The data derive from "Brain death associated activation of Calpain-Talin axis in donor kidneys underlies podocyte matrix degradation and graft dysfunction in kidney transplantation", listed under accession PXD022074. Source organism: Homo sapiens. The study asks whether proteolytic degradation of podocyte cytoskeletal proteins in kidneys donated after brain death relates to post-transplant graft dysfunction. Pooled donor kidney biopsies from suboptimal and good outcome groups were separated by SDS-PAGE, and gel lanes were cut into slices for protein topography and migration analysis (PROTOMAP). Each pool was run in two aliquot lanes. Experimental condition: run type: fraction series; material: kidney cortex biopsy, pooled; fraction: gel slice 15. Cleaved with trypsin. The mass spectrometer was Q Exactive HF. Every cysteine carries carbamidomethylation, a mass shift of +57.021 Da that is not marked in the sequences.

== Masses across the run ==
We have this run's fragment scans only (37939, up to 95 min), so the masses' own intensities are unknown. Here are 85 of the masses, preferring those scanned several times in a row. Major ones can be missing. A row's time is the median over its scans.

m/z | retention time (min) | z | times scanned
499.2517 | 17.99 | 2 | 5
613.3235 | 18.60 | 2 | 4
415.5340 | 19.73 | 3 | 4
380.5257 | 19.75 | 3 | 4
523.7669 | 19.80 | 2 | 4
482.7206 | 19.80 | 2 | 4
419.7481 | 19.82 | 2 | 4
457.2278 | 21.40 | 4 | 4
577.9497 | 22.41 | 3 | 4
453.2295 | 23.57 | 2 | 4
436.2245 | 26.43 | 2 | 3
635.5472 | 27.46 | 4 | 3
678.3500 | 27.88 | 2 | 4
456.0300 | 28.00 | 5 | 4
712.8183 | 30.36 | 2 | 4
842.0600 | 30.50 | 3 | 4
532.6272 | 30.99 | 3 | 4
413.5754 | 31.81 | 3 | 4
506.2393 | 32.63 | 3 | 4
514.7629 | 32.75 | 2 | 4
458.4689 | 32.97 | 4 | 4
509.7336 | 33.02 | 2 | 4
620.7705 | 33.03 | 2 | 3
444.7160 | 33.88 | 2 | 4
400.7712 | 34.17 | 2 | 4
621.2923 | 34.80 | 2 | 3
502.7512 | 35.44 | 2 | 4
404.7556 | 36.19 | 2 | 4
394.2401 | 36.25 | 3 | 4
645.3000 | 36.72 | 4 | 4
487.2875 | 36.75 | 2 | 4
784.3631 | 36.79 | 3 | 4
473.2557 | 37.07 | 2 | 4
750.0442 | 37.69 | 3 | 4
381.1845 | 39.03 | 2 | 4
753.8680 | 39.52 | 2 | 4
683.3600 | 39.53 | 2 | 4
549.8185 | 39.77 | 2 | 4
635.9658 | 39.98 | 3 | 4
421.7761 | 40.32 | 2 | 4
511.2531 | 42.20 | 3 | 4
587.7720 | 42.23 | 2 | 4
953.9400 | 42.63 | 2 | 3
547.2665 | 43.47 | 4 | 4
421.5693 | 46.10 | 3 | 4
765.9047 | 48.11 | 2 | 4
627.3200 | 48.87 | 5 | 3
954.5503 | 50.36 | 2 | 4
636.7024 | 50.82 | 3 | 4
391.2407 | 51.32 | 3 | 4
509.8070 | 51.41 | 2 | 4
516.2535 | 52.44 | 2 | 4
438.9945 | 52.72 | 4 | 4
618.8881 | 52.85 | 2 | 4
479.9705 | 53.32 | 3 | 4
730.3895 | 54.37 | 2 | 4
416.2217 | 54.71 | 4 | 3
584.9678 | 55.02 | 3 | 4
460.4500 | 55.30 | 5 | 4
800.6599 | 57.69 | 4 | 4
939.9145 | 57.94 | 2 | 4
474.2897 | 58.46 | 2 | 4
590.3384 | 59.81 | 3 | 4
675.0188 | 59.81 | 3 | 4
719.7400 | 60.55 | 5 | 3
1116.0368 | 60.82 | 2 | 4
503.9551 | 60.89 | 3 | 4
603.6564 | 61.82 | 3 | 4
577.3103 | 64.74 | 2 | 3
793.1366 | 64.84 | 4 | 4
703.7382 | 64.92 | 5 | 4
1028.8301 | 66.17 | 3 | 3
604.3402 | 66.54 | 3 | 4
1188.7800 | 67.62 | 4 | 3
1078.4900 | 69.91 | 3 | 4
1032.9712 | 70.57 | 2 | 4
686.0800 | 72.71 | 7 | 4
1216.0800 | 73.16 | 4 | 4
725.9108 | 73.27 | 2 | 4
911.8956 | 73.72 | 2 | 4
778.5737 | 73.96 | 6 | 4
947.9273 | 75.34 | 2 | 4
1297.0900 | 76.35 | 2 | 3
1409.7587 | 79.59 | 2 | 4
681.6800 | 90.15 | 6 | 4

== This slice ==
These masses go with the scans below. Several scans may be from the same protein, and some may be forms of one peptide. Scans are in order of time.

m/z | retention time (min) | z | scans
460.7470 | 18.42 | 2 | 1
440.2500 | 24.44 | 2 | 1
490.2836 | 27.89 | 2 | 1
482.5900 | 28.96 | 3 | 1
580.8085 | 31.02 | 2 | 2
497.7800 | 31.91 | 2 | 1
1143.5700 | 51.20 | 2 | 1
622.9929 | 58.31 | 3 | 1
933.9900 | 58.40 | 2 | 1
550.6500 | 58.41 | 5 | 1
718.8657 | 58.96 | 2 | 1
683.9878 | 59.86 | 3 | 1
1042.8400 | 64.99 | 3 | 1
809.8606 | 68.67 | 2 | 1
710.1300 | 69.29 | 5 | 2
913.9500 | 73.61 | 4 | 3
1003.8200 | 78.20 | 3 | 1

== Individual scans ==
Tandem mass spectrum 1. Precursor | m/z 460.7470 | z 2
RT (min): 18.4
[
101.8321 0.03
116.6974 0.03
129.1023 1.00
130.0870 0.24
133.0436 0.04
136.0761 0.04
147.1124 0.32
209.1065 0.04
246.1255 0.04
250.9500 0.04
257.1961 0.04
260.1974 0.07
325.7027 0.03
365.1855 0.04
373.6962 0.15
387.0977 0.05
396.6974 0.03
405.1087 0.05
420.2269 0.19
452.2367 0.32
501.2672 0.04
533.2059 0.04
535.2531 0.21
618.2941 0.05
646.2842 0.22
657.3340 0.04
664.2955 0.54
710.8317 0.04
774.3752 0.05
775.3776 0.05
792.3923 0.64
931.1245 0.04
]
Annotated peaks: y1 +K 147.1124, y2 +L 260.1974, y3 +C 420.2269, y4 +D 535.2531, y5 +E 664.2955, y6 +K 792.3923, y6(2+) 396.6974, b2 +KK 257.1961, b4 +ED 501.2672, b6 +CL 774.3752, y1-H2O 129.1023, y1-NH3 130.0870, y5-H2O 646.2842, prec-NH3(2+) 452.2367, int EDC-H2O 387.0977, int EDC 405.1087, immonium C(cam) 133.0436
What it could be:
* KKEDCLK [confident, 99%]
Source protein: Protein FAM98B (FAM98B, Q52LJ0)

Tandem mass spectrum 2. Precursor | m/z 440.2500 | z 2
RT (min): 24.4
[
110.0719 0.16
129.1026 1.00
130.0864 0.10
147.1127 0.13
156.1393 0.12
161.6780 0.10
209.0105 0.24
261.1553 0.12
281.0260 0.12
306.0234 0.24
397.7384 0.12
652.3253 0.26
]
Annotated peaks: y1 +K 147.1127, y2 +N 261.1553, y5 +YDL 652.3253, y1-H2O 129.1026, y1-NH3 130.0864
What it could be:
* KVYDLNK [confident, 99%]
Source protein: Ester hydrolase C11orf54 (C11orf54, Q9H0W9)

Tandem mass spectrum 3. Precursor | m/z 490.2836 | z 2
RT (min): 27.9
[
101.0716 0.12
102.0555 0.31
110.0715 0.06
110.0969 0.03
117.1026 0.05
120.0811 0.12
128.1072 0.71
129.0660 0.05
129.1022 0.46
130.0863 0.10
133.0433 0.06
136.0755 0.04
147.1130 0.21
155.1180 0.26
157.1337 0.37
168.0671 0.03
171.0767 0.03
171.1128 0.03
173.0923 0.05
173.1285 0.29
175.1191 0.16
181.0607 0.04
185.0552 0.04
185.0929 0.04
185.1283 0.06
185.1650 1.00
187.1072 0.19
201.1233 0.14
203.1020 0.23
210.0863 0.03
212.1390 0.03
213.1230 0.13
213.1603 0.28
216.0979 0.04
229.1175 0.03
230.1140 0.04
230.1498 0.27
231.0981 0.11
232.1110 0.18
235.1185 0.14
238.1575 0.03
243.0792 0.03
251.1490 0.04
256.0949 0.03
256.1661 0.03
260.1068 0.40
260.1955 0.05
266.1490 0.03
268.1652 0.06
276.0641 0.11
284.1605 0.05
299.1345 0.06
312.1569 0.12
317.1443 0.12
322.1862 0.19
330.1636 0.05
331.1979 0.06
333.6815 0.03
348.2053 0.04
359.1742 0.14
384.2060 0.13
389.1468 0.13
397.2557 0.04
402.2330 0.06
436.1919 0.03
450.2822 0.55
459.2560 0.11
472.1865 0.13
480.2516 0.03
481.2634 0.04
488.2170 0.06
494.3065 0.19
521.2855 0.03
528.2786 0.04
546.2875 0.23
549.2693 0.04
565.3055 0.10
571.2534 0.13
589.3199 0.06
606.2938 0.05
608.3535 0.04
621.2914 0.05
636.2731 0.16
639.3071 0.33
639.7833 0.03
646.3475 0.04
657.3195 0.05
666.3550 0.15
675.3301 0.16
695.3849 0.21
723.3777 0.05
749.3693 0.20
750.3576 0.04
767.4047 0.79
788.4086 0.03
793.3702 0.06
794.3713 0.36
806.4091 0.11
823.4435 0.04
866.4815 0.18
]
Annotated peaks: y1 +K 147.1130, y3 +FR 450.2822, y4 +D 565.3055, y5 +T 666.3550, y5(2+) 333.6815, y6 +T 767.4047, y6(2+) 384.2060, y7 +V 866.4815, b2 +IV 213.1603, y1-H2O 129.1022, y1-NH3 130.0863, a2 185.1650, immonium F 120.0811
What it could be:
* IVTTDFRK [confident, 99%]
Source protein: Lysosomal Pro-X carboxypeptidase (PRCP, P42785)

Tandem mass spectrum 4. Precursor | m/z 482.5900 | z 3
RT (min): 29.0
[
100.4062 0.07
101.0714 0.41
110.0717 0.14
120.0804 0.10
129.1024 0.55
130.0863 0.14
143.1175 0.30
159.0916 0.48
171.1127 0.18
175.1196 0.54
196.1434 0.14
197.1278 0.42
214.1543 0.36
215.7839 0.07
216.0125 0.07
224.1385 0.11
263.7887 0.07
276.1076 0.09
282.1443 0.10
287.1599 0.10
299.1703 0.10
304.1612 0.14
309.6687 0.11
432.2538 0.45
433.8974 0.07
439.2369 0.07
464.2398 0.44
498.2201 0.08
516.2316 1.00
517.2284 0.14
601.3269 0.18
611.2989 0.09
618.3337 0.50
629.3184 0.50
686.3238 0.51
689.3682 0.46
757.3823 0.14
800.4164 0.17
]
Annotated peaks: y1 +R 175.1196, y2 +E 304.1612, y3 +K 432.2538, y4 +W 618.3337, y4(2+) 309.6687, y5 +A 689.3682, b4 516.2316, b5 +L 629.3184, b6 +Q 757.3823, y6-NH3 800.4164, b4-H2O 498.2201, b5-H2O 611.2989, a5 601.3269, immonium Q 101.0714, immonium W 159.0916
What it could be:
* ERETLQAWKER [confident, 99%]
Source protein: N-acylglucosamine 2-epimerase (RENBP, P51606)

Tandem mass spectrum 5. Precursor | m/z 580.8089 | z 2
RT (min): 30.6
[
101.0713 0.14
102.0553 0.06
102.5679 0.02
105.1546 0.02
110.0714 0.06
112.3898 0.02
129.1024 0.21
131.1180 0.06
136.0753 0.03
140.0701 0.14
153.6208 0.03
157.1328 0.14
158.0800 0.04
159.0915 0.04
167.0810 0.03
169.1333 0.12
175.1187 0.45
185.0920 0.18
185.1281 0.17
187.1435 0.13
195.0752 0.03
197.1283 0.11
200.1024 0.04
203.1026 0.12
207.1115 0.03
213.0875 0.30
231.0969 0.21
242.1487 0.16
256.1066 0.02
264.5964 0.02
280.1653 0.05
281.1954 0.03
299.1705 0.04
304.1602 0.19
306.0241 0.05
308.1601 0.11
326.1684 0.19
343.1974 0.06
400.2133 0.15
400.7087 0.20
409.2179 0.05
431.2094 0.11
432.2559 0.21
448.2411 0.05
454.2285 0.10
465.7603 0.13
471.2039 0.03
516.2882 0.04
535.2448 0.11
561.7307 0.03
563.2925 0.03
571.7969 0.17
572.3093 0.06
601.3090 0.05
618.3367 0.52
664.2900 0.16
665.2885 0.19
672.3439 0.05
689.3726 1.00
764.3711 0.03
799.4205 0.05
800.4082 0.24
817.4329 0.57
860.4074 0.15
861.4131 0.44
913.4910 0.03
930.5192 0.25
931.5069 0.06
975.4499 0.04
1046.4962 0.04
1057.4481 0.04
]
Against scan 4, the neutral mass is about 285.14 Da lighter. Shared peaks include that scan's y1, y2, y3, y4 and y5.
Annotated peaks: y1 +R 175.1187, y2 +E 304.1602, y3 +K 432.2559, y4 +W 618.3367, y5 +A 689.3726, y6 +Q 817.4329, y6(2+) 409.2179, y7 +L 930.5192, y7(2+) 465.7603, y8(2+) +T 516.2882, b2 +ET 231.0969, y4-NH3 601.3090, y5-NH3 672.3439, y6-H2O 799.4205, y6-NH3 800.4082, y6-H2O(2+) 400.2133, y6-NH3(2+) 400.7087, y7-NH3 913.4910, b2-H2O 213.0875, b3-H2O 326.1684, b4-H2O 454.2285, a1 102.0553, a2 203.1026, prec-H2O(2+) 571.7969, int QA 200.1024, int LQ 242.1487, int TLQ 343.1974, immonium Q 101.0713, immonium W 159.0915
What it could be:
* ETLQAWKER [confident, 99%]
Source protein: N-acylglucosamine 2-epimerase (RENBP, P51606)

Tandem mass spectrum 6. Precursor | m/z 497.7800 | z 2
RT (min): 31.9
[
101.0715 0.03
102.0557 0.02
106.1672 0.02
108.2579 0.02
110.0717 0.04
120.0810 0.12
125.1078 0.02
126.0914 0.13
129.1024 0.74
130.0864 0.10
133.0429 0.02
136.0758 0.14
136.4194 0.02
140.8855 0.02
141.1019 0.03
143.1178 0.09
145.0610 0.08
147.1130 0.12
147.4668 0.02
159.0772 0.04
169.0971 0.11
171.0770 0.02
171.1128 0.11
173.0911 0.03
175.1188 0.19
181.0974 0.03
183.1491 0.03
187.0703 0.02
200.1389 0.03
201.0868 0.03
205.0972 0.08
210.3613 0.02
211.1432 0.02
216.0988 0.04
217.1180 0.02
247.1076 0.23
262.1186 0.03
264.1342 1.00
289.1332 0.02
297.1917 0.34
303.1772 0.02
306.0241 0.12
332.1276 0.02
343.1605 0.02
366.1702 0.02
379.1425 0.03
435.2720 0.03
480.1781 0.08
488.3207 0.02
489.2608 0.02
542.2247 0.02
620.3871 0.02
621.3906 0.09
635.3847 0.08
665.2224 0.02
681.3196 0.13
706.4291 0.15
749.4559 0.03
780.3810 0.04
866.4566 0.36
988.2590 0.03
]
Annotated peaks: y1 +R 175.1188, y4 +VLT 488.3207, y5 +F 635.3847, y6 +A 706.4291, y7 +C 866.4566, b2 +KC 289.1332, prec-NH3(2+) 489.2608, immonium F 120.0810, immonium C(cam) 133.0429
What it could be:
* KCAFVLTR [confident, 99%]
Source protein: N-acylglucosamine 2-epimerase (RENBP, P51606)

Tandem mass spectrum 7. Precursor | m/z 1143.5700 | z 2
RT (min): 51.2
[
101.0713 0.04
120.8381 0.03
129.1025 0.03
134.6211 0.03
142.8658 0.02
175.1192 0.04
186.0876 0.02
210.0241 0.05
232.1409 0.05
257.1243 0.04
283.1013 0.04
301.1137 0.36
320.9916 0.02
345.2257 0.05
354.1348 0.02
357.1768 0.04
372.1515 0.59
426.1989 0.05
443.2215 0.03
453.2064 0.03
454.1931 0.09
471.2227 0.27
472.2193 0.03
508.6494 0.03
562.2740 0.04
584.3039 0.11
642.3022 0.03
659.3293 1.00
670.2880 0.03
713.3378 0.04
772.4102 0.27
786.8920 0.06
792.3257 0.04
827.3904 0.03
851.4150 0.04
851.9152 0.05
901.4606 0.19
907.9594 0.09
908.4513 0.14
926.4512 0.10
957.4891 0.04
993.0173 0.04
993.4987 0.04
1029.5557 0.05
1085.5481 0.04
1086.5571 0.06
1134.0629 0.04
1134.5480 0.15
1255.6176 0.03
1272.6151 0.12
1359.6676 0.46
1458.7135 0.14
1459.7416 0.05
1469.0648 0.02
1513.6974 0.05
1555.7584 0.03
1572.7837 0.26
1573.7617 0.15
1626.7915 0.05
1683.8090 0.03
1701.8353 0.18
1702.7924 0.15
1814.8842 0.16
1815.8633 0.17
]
Annotated peaks: y1 +R 175.1192, y2 +G 232.1409, y3 +L 345.2257, y5 +GC 562.2740, y6 +P 659.3293, y7 +L 772.4102, y8 +E 901.4606, y9 +K 1029.5557, y10 +G 1086.5571, y12 +EG 1272.6151, y13 +S 1359.6676, y14 +V 1458.7135, y15 +N 1572.7837, y15(2+) 786.8920, y16 +E 1701.8353, y16(2+) 851.4150, y17 +L 1814.8842, y17(2+) 907.9594, y18(2+) +V 957.4891, y19(2+) +A 993.0173, y21(2+) +GQ 1085.5481, b3 +DGQ 301.1137, b4 +A 372.1515, b5 +V 471.2227, b6 +L 584.3039, b7 +E 713.3378, b8 +N 827.3904, b9 +V 926.4512, b15 1513.6974, b16 +L 1626.7915, y6-NH3 642.3022, y12-NH3 1255.6176, y15-NH3 1555.7584, y16-H2O 1683.8090, b3-H2O 283.1013, b4-H2O 354.1348, b5-H2O 453.2064, b5-NH3 454.1931, b9-H2O 908.4513, a5 443.2215, prec-H2O(2+) 1134.0629, prec-NH3(2+) 1134.5480, int GQ 186.0876, int GQA 257.1243, int LEN 357.1768, immonium Q 101.0713, y16(2+) isotope 851.9152
What it could be:
* DGQAVLENVSEGGKELPGCLGR at M+1 [confident, 99%]
Source protein: N-acylglucosamine 2-epimerase (RENBP, P51606)

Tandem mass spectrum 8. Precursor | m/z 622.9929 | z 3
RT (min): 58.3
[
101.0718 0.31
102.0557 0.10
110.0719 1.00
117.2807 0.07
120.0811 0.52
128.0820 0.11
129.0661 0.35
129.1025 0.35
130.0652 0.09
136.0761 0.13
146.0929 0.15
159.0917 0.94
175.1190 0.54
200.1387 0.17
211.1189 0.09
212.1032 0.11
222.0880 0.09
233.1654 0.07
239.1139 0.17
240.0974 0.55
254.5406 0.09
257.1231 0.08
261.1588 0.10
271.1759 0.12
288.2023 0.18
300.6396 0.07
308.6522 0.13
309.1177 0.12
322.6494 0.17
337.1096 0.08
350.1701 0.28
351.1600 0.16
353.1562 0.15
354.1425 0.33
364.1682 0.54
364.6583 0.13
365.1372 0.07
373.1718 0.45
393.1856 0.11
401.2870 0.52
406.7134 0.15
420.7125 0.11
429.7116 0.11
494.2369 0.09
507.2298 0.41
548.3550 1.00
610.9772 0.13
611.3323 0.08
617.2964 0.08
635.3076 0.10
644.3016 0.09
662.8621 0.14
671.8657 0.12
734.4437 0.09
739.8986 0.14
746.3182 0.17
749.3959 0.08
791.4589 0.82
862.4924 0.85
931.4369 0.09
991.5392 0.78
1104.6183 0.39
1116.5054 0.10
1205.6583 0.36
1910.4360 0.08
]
Annotated peaks: y1 +R 175.1190, y2 +L 288.2023, y3 +L 401.2870, y4 +F 548.3550, y6 +GW 791.4589, y7 +A 862.4924, y8 +E 991.5392, y9 +L 1104.6183, y10 +T 1205.6583, y11(2+) +H 671.8657, b2 +QQ 257.1231, y2-NH3 271.1759, y11-H2O(2+) 662.8621, y13-H2O(2+) 739.8986, b2-H2O 239.1139, b2-NH3 240.0974, b3-H2O 353.1562, b3-NH3 354.1425, b5-H2O 507.2298, b6-H2O(2+) 322.6494, b7-NH3 746.3182, b7-H2O(2+) 373.1718, b8-H2O(2+) 429.7116, b9-H2O(2+) 494.2369, b11-NH3 1116.5054, a1 101.0718, int AG 129.0661, int NP 212.1032, int FL-CO 233.1654, int FL 261.1588, int PGHT 393.1856, immonium E 102.0557, immonium H 110.0719, immonium F 120.0811, immonium W 159.0917
What it could be:
* QQNPGHTLEAGWFLLR [confident, 99%]
Source protein: N-acylglucosamine 2-epimerase (RENBP, P51606)

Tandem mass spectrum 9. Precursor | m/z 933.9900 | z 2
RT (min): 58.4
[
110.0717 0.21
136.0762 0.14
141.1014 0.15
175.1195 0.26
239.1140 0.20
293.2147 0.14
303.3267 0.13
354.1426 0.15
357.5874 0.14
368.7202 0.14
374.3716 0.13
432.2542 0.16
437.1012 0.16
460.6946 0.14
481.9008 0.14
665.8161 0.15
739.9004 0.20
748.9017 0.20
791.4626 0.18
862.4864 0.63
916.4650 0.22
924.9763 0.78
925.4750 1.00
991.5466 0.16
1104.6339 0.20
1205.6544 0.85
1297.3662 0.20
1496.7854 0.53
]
Same neutral mass as scan 8, in a different charge state and at about the same time. The peaks in common include that scan's y1, y6, y7, y8, y9 and y10.
Annotated peaks: y1 +R 175.1195, y6 791.4626, y7 +A 862.4864, y8 +E 991.5466, y9 +L 1104.6339, y10 +T 1205.6544, y13 +PGH 1496.7854, y13(2+) 748.9017, y13-H2O(2+) 739.9004, b2-H2O 239.1140, b3-NH3 354.1426, prec-H2O(2+) 924.9763, prec-NH3(2+) 925.4750, immonium H 110.0717
What it could be:
* QQNPGHTLEAGWFLLR [fairly confident, 90%]
Source protein: N-acylglucosamine 2-epimerase (RENBP, P51606)

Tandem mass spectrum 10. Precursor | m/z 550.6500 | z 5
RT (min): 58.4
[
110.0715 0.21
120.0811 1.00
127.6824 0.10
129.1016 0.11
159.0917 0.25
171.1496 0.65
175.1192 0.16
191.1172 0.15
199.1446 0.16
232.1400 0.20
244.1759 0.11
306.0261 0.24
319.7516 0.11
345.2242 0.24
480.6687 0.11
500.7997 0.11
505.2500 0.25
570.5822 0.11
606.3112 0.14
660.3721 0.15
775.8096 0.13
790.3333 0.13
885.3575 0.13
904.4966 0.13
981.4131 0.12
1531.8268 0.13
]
Annotated peaks: y1 +R 175.1192, y2 +G 232.1400, y3 +L 345.2242, y4 +C 505.2500, y5 +T 606.3112, b2 +VV 199.1446, b13-NH3(2+) 790.3333, a2 171.1496, immonium H 110.0715, immonium F 120.0811, immonium W 159.0917
What it could be:
* VVAFWMEHSHDQEHGGFFTCLGR at M+2 [leaning, 80%]
* VVAFWMEHSHDQ[+0.9840]EHGGFFTCLGR at M+1 [doubtful, 10%]
Either deamidation, or the instrument picked a heavier isotope.
Source protein: N-acylglucosamine 2-epimerase (RENBP, P51606)

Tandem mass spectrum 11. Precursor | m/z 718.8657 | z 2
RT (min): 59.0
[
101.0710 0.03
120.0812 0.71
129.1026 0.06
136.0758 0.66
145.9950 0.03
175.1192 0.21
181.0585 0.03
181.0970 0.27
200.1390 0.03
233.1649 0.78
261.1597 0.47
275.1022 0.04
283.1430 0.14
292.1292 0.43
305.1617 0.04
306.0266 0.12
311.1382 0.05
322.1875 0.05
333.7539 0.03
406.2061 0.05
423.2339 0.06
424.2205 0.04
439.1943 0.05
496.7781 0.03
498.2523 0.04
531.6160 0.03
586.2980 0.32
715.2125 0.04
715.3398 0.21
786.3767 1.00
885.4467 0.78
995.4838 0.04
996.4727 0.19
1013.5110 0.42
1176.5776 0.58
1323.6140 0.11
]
Annotated peaks: y1 +R 175.1192, y2 +F 322.1875, y3 +T 423.2339, y4 +Y 586.2980, y5 +E 715.3398, y6 +A 786.3767, y7 +V 885.4467, y8 +Q 1013.5110, y9 +Y 1176.5776, b2 +LF 261.1597, b3 +Y 424.2205, y2-NH3 305.1617, y8-H2O 995.4838, y8-H2O(2+) 498.2523, b8-H2O 996.4727, a2 233.1649, int FY-CO 283.1430, int YQ 292.1292, int FY 311.1382, int FYQ 439.1943, immonium Q 101.0710, immonium F 120.0812, immonium Y 136.0758
What it could be:
* LFYQVAEYTFR [confident, 99%]
Source protein: N-acylglucosamine 2-epimerase (RENBP, P51606)

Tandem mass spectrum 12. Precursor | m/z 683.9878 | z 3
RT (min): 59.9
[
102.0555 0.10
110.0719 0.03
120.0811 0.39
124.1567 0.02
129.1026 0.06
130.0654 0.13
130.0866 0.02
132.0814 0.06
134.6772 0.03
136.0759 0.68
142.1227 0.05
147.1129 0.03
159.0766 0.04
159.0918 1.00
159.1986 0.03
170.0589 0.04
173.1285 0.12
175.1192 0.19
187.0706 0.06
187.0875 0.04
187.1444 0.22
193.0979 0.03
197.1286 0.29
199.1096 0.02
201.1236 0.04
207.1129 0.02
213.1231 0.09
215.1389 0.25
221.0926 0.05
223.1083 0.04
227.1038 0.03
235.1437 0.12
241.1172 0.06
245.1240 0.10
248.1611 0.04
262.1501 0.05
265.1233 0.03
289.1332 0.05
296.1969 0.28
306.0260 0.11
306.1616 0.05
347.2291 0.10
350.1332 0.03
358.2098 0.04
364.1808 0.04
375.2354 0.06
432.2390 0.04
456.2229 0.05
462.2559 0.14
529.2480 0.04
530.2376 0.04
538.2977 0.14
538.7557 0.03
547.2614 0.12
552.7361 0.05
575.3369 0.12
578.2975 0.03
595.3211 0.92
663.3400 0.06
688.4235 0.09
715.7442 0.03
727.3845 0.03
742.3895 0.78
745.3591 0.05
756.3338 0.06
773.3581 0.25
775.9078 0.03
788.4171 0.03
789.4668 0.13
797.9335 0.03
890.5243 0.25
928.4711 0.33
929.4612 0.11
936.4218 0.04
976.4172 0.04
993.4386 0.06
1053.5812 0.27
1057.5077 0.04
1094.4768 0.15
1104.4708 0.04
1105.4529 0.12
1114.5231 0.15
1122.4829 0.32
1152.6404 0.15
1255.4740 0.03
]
Annotated peaks: y1 +R 175.1192, y2 +S 262.1501, y3 +L 375.2354, y4 +Y 538.2977, y5 +G 595.3211, y6 +F 742.3895, y7 +W 928.4711, y8 +E 1057.5077, y9 +G 1114.5231, b3 +QFR 432.2390, b4 +D 547.2614, b6 +PE 773.3581, b7 +Y 936.4218, b8 +G 993.4386, b9 +E 1122.4829, y2-NH3 245.1240, y3-NH3 358.2098, y5-NH3 578.2975, y7-NH3(2+) 456.2229, b4-H2O 529.2480, b4-NH3 530.2376, b6-NH3 756.3338, b8-NH3 976.4172, b9-H2O 1104.4708, b9-NH3 1105.4529, b9-H2O(2+) 552.7361, a6 745.3591, int GE-CO 159.0766, int LS-CO 173.1285, int GE 187.0706, int YG-CO 193.0979, int PE-CO 199.1096, int LS 201.1236, int YG 221.0926, int PE 227.1038, int EYG 350.1332, immonium E 102.0555, immonium F 120.0811, immonium Y 136.0759, immonium W 159.0918
What it could be:
* QFRDPEYGEWFGYLSR [confident, 99%]
Source protein: N-acylglucosamine 2-epimerase (RENBP, P51606)
Looks chimeric with: LTVYTTLIDVTK [z=2] - y1 147.1129, b2 215.1389, y2 248.1611, y3 347.2291, y4 462.2559, y5 575.3369, y6 688.4235, y7 789.4668, y8 890.5243, y9 1053.5812

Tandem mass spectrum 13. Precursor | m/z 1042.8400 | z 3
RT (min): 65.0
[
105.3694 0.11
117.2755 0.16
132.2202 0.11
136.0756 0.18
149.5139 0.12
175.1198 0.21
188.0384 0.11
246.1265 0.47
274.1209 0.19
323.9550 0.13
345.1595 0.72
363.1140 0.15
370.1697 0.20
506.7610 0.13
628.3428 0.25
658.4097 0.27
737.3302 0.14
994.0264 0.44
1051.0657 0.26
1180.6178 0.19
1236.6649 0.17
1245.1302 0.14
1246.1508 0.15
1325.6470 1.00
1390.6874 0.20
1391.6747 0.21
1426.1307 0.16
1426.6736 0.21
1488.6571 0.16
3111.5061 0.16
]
Annotated peaks: y1 +R 175.1198, y20(2+) 994.0264, y23(2+) +EML 1180.6178, y24(2+) +E 1245.1302, y26(2+) +MC 1390.6874, b2 +CL 274.1209, b3 +A 345.1595, a2 246.1265, int AMC 363.1140
What it could be:
* CLAMCEEMLGALLSRPAPAPSPAPTPACR at M+2 [tentative, 60%]
* other [tentative, 40%]
Source protein: N-acylglucosamine 2-epimerase (RENBP, P51606), if the peptide is right

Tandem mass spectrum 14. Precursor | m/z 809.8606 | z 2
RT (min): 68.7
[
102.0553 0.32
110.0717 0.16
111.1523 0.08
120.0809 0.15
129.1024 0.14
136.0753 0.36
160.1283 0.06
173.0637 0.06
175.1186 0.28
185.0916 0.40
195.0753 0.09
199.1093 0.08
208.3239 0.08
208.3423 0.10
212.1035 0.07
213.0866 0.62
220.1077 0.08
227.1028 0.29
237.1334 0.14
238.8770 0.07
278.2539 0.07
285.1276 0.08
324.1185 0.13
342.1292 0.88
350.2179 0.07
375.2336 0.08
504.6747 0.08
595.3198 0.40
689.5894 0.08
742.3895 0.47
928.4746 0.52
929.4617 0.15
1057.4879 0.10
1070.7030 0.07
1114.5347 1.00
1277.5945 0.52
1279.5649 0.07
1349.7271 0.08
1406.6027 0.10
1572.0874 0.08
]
Compared with scan 12, this peptide measures about 431.23 Da lighter. Shared peaks include that scan's y1, y3, y5, y6, y7 and y9. Shifted by that mass: that scan's b6 to 342.1292 (b3 here).
Annotated peaks: y1 +R 175.1186, y3 +LS 375.2336, y5 +GY 595.3198, y6 +F 742.3895, y7 +W 928.4746, y9 +GE 1114.5347, y10 +Y 1277.5945, b2 +DP 213.0866, b3 +E 342.1292, b2-H2O 195.0753, b3-H2O 324.1185, a2 185.0916, int PE-CO 199.1093, int PE 227.1028, immonium E 102.0553, immonium F 120.0809, immonium Y 136.0753
What it could be:
* DPEYGEWFGYLSR [confident, 99%]
Source protein: N-acylglucosamine 2-epimerase (RENBP, P51606)

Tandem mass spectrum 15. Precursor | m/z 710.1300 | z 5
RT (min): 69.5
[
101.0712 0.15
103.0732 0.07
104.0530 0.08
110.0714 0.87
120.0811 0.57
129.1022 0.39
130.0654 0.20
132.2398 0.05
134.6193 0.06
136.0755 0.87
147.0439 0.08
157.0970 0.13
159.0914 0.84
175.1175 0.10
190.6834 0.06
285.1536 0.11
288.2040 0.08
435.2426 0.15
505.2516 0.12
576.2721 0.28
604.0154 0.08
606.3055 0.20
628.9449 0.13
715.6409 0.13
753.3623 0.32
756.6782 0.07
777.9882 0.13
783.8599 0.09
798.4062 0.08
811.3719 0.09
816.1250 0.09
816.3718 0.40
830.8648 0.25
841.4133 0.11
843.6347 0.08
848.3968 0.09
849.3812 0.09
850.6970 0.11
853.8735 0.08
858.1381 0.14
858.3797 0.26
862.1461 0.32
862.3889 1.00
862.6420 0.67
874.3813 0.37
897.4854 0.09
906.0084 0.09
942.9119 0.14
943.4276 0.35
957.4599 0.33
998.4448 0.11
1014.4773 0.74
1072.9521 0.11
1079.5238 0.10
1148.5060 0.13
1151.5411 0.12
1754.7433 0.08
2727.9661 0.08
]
Annotated peaks: y1 +R 175.1175, y4 +CLG 505.2516, y5 +T 606.3055, y6 +F 753.3623, y8 +GF 957.4599, y9 +G 1014.4773, y10 +H 1151.5411, y10(2+) 576.2721, y14(2+) 830.8648, y15(2+) +S 874.3813, y16(2+) +H 942.9119, y16(3+) 628.9449, y18(2+) +ME 1072.9521, y18(3+) 715.6409, b2 +VG 157.0970, b3 +Q 285.1536, b7 798.4062, b8 +V 897.4854, a2 129.1022, immonium Q 101.0712, immonium M 104.0530, immonium H 110.0714, immonium F 120.0811, immonium W 159.0914
What it could be:
* VGQELDRVVAFWMEHSHDQEHGGFFTCLGR at M+2 [confident, 99%]
Source protein: N-acylglucosamine 2-epimerase (RENBP, P51606)

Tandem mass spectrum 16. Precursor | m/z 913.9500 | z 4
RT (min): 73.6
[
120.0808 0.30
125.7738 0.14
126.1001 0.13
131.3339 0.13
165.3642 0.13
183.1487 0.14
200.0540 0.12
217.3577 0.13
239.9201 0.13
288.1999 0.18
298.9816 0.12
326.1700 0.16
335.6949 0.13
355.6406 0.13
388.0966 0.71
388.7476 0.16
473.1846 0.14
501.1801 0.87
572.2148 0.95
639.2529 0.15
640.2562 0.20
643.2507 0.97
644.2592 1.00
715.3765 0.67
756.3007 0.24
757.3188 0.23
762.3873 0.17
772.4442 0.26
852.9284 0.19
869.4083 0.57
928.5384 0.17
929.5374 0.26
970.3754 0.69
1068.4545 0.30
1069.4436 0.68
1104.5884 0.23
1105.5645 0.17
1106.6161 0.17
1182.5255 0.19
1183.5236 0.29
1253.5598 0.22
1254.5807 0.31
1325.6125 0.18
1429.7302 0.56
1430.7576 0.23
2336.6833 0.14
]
Annotated peaks: none
What it could be: unidentified

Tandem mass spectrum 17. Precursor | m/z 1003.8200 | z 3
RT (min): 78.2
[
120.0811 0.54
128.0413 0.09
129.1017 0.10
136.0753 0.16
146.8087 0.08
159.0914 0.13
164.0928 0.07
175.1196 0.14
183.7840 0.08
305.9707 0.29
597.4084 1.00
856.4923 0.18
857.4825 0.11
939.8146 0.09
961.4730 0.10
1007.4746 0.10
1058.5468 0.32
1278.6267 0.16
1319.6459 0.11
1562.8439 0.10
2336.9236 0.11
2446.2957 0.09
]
Annotated peaks: y1 +R 175.1196, y5 597.4084, y8 +SGD 856.4923, y10 +SD 1058.5468, y12 +GY 1278.6267, b8 1007.4746, immonium F 120.0811, immonium Y 136.0753, immonium W 159.0914
What it could be:
* LWWPHSEAMIAFLM[+15.9949]GYSDSGDPVLLR at M+2 [doubtful, 35%]
* LWWPHSEAM[+15.9949]IAFLMGYSDSGDPVLLR at M+2 [doubtful, 25%]
* other [tentative, 40%]
The fragments leave the site open.
Source protein: N-acylglucosamine 2-epimerase (RENBP, P51606), if the peptide is right

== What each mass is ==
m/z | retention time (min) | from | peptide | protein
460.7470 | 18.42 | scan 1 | KKEDCLK | FAM98B
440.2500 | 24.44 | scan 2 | KVYDLNK | C11orf54
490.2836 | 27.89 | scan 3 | IVTTDFRK | PRCP
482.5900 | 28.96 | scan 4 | ERETLQAWKER | RENBP
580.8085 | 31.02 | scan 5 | ETLQAWKER | RENBP
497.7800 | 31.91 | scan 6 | KCAFVLTR | RENBP
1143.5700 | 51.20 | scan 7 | DGQAVLENVSEGGKELPGCLGR at M+1 | RENBP
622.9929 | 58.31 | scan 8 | QQNPGHTLEAGWFLLR | RENBP
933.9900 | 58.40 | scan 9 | QQNPGHTLEAGWFLLR | RENBP
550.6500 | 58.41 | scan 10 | VVAFWMEHSHDQEHGGFFTCLGR at M+2 (uncertain) | RENBP
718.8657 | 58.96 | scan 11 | LFYQVAEYTFR | RENBP
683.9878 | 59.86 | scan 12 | QFRDPEYGEWFGYLSR | RENBP
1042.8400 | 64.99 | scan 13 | CLAMCEEMLGALLSRPAPAPSPAPTPACR at M+2 (uncertain) | RENBP, if the peptide is right
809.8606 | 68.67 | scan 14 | DPEYGEWFGYLSR | RENBP
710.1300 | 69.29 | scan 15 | VGQELDRVVAFWMEHSHDQEHGGFFTCLGR at M+2 | RENBP
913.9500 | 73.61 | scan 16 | unknown | -
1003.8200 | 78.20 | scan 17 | LWWPHSEAMIAFLM[+15.9949]GYSDSGDPVLLR at M+2 (only a guess) | RENBP, if the peptide is right

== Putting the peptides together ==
- Scans 4, 5, 6, 7, 8, 9, 10, 11, 12, 14 and 15: 10 peptides of N-acylglucosamine 2-epimerase (RENBP, P51606). These scans cover residues 14-54, 113-120, 231-268 and 348-374 of its 427 residues. Scans 13 and 17 may belong here too.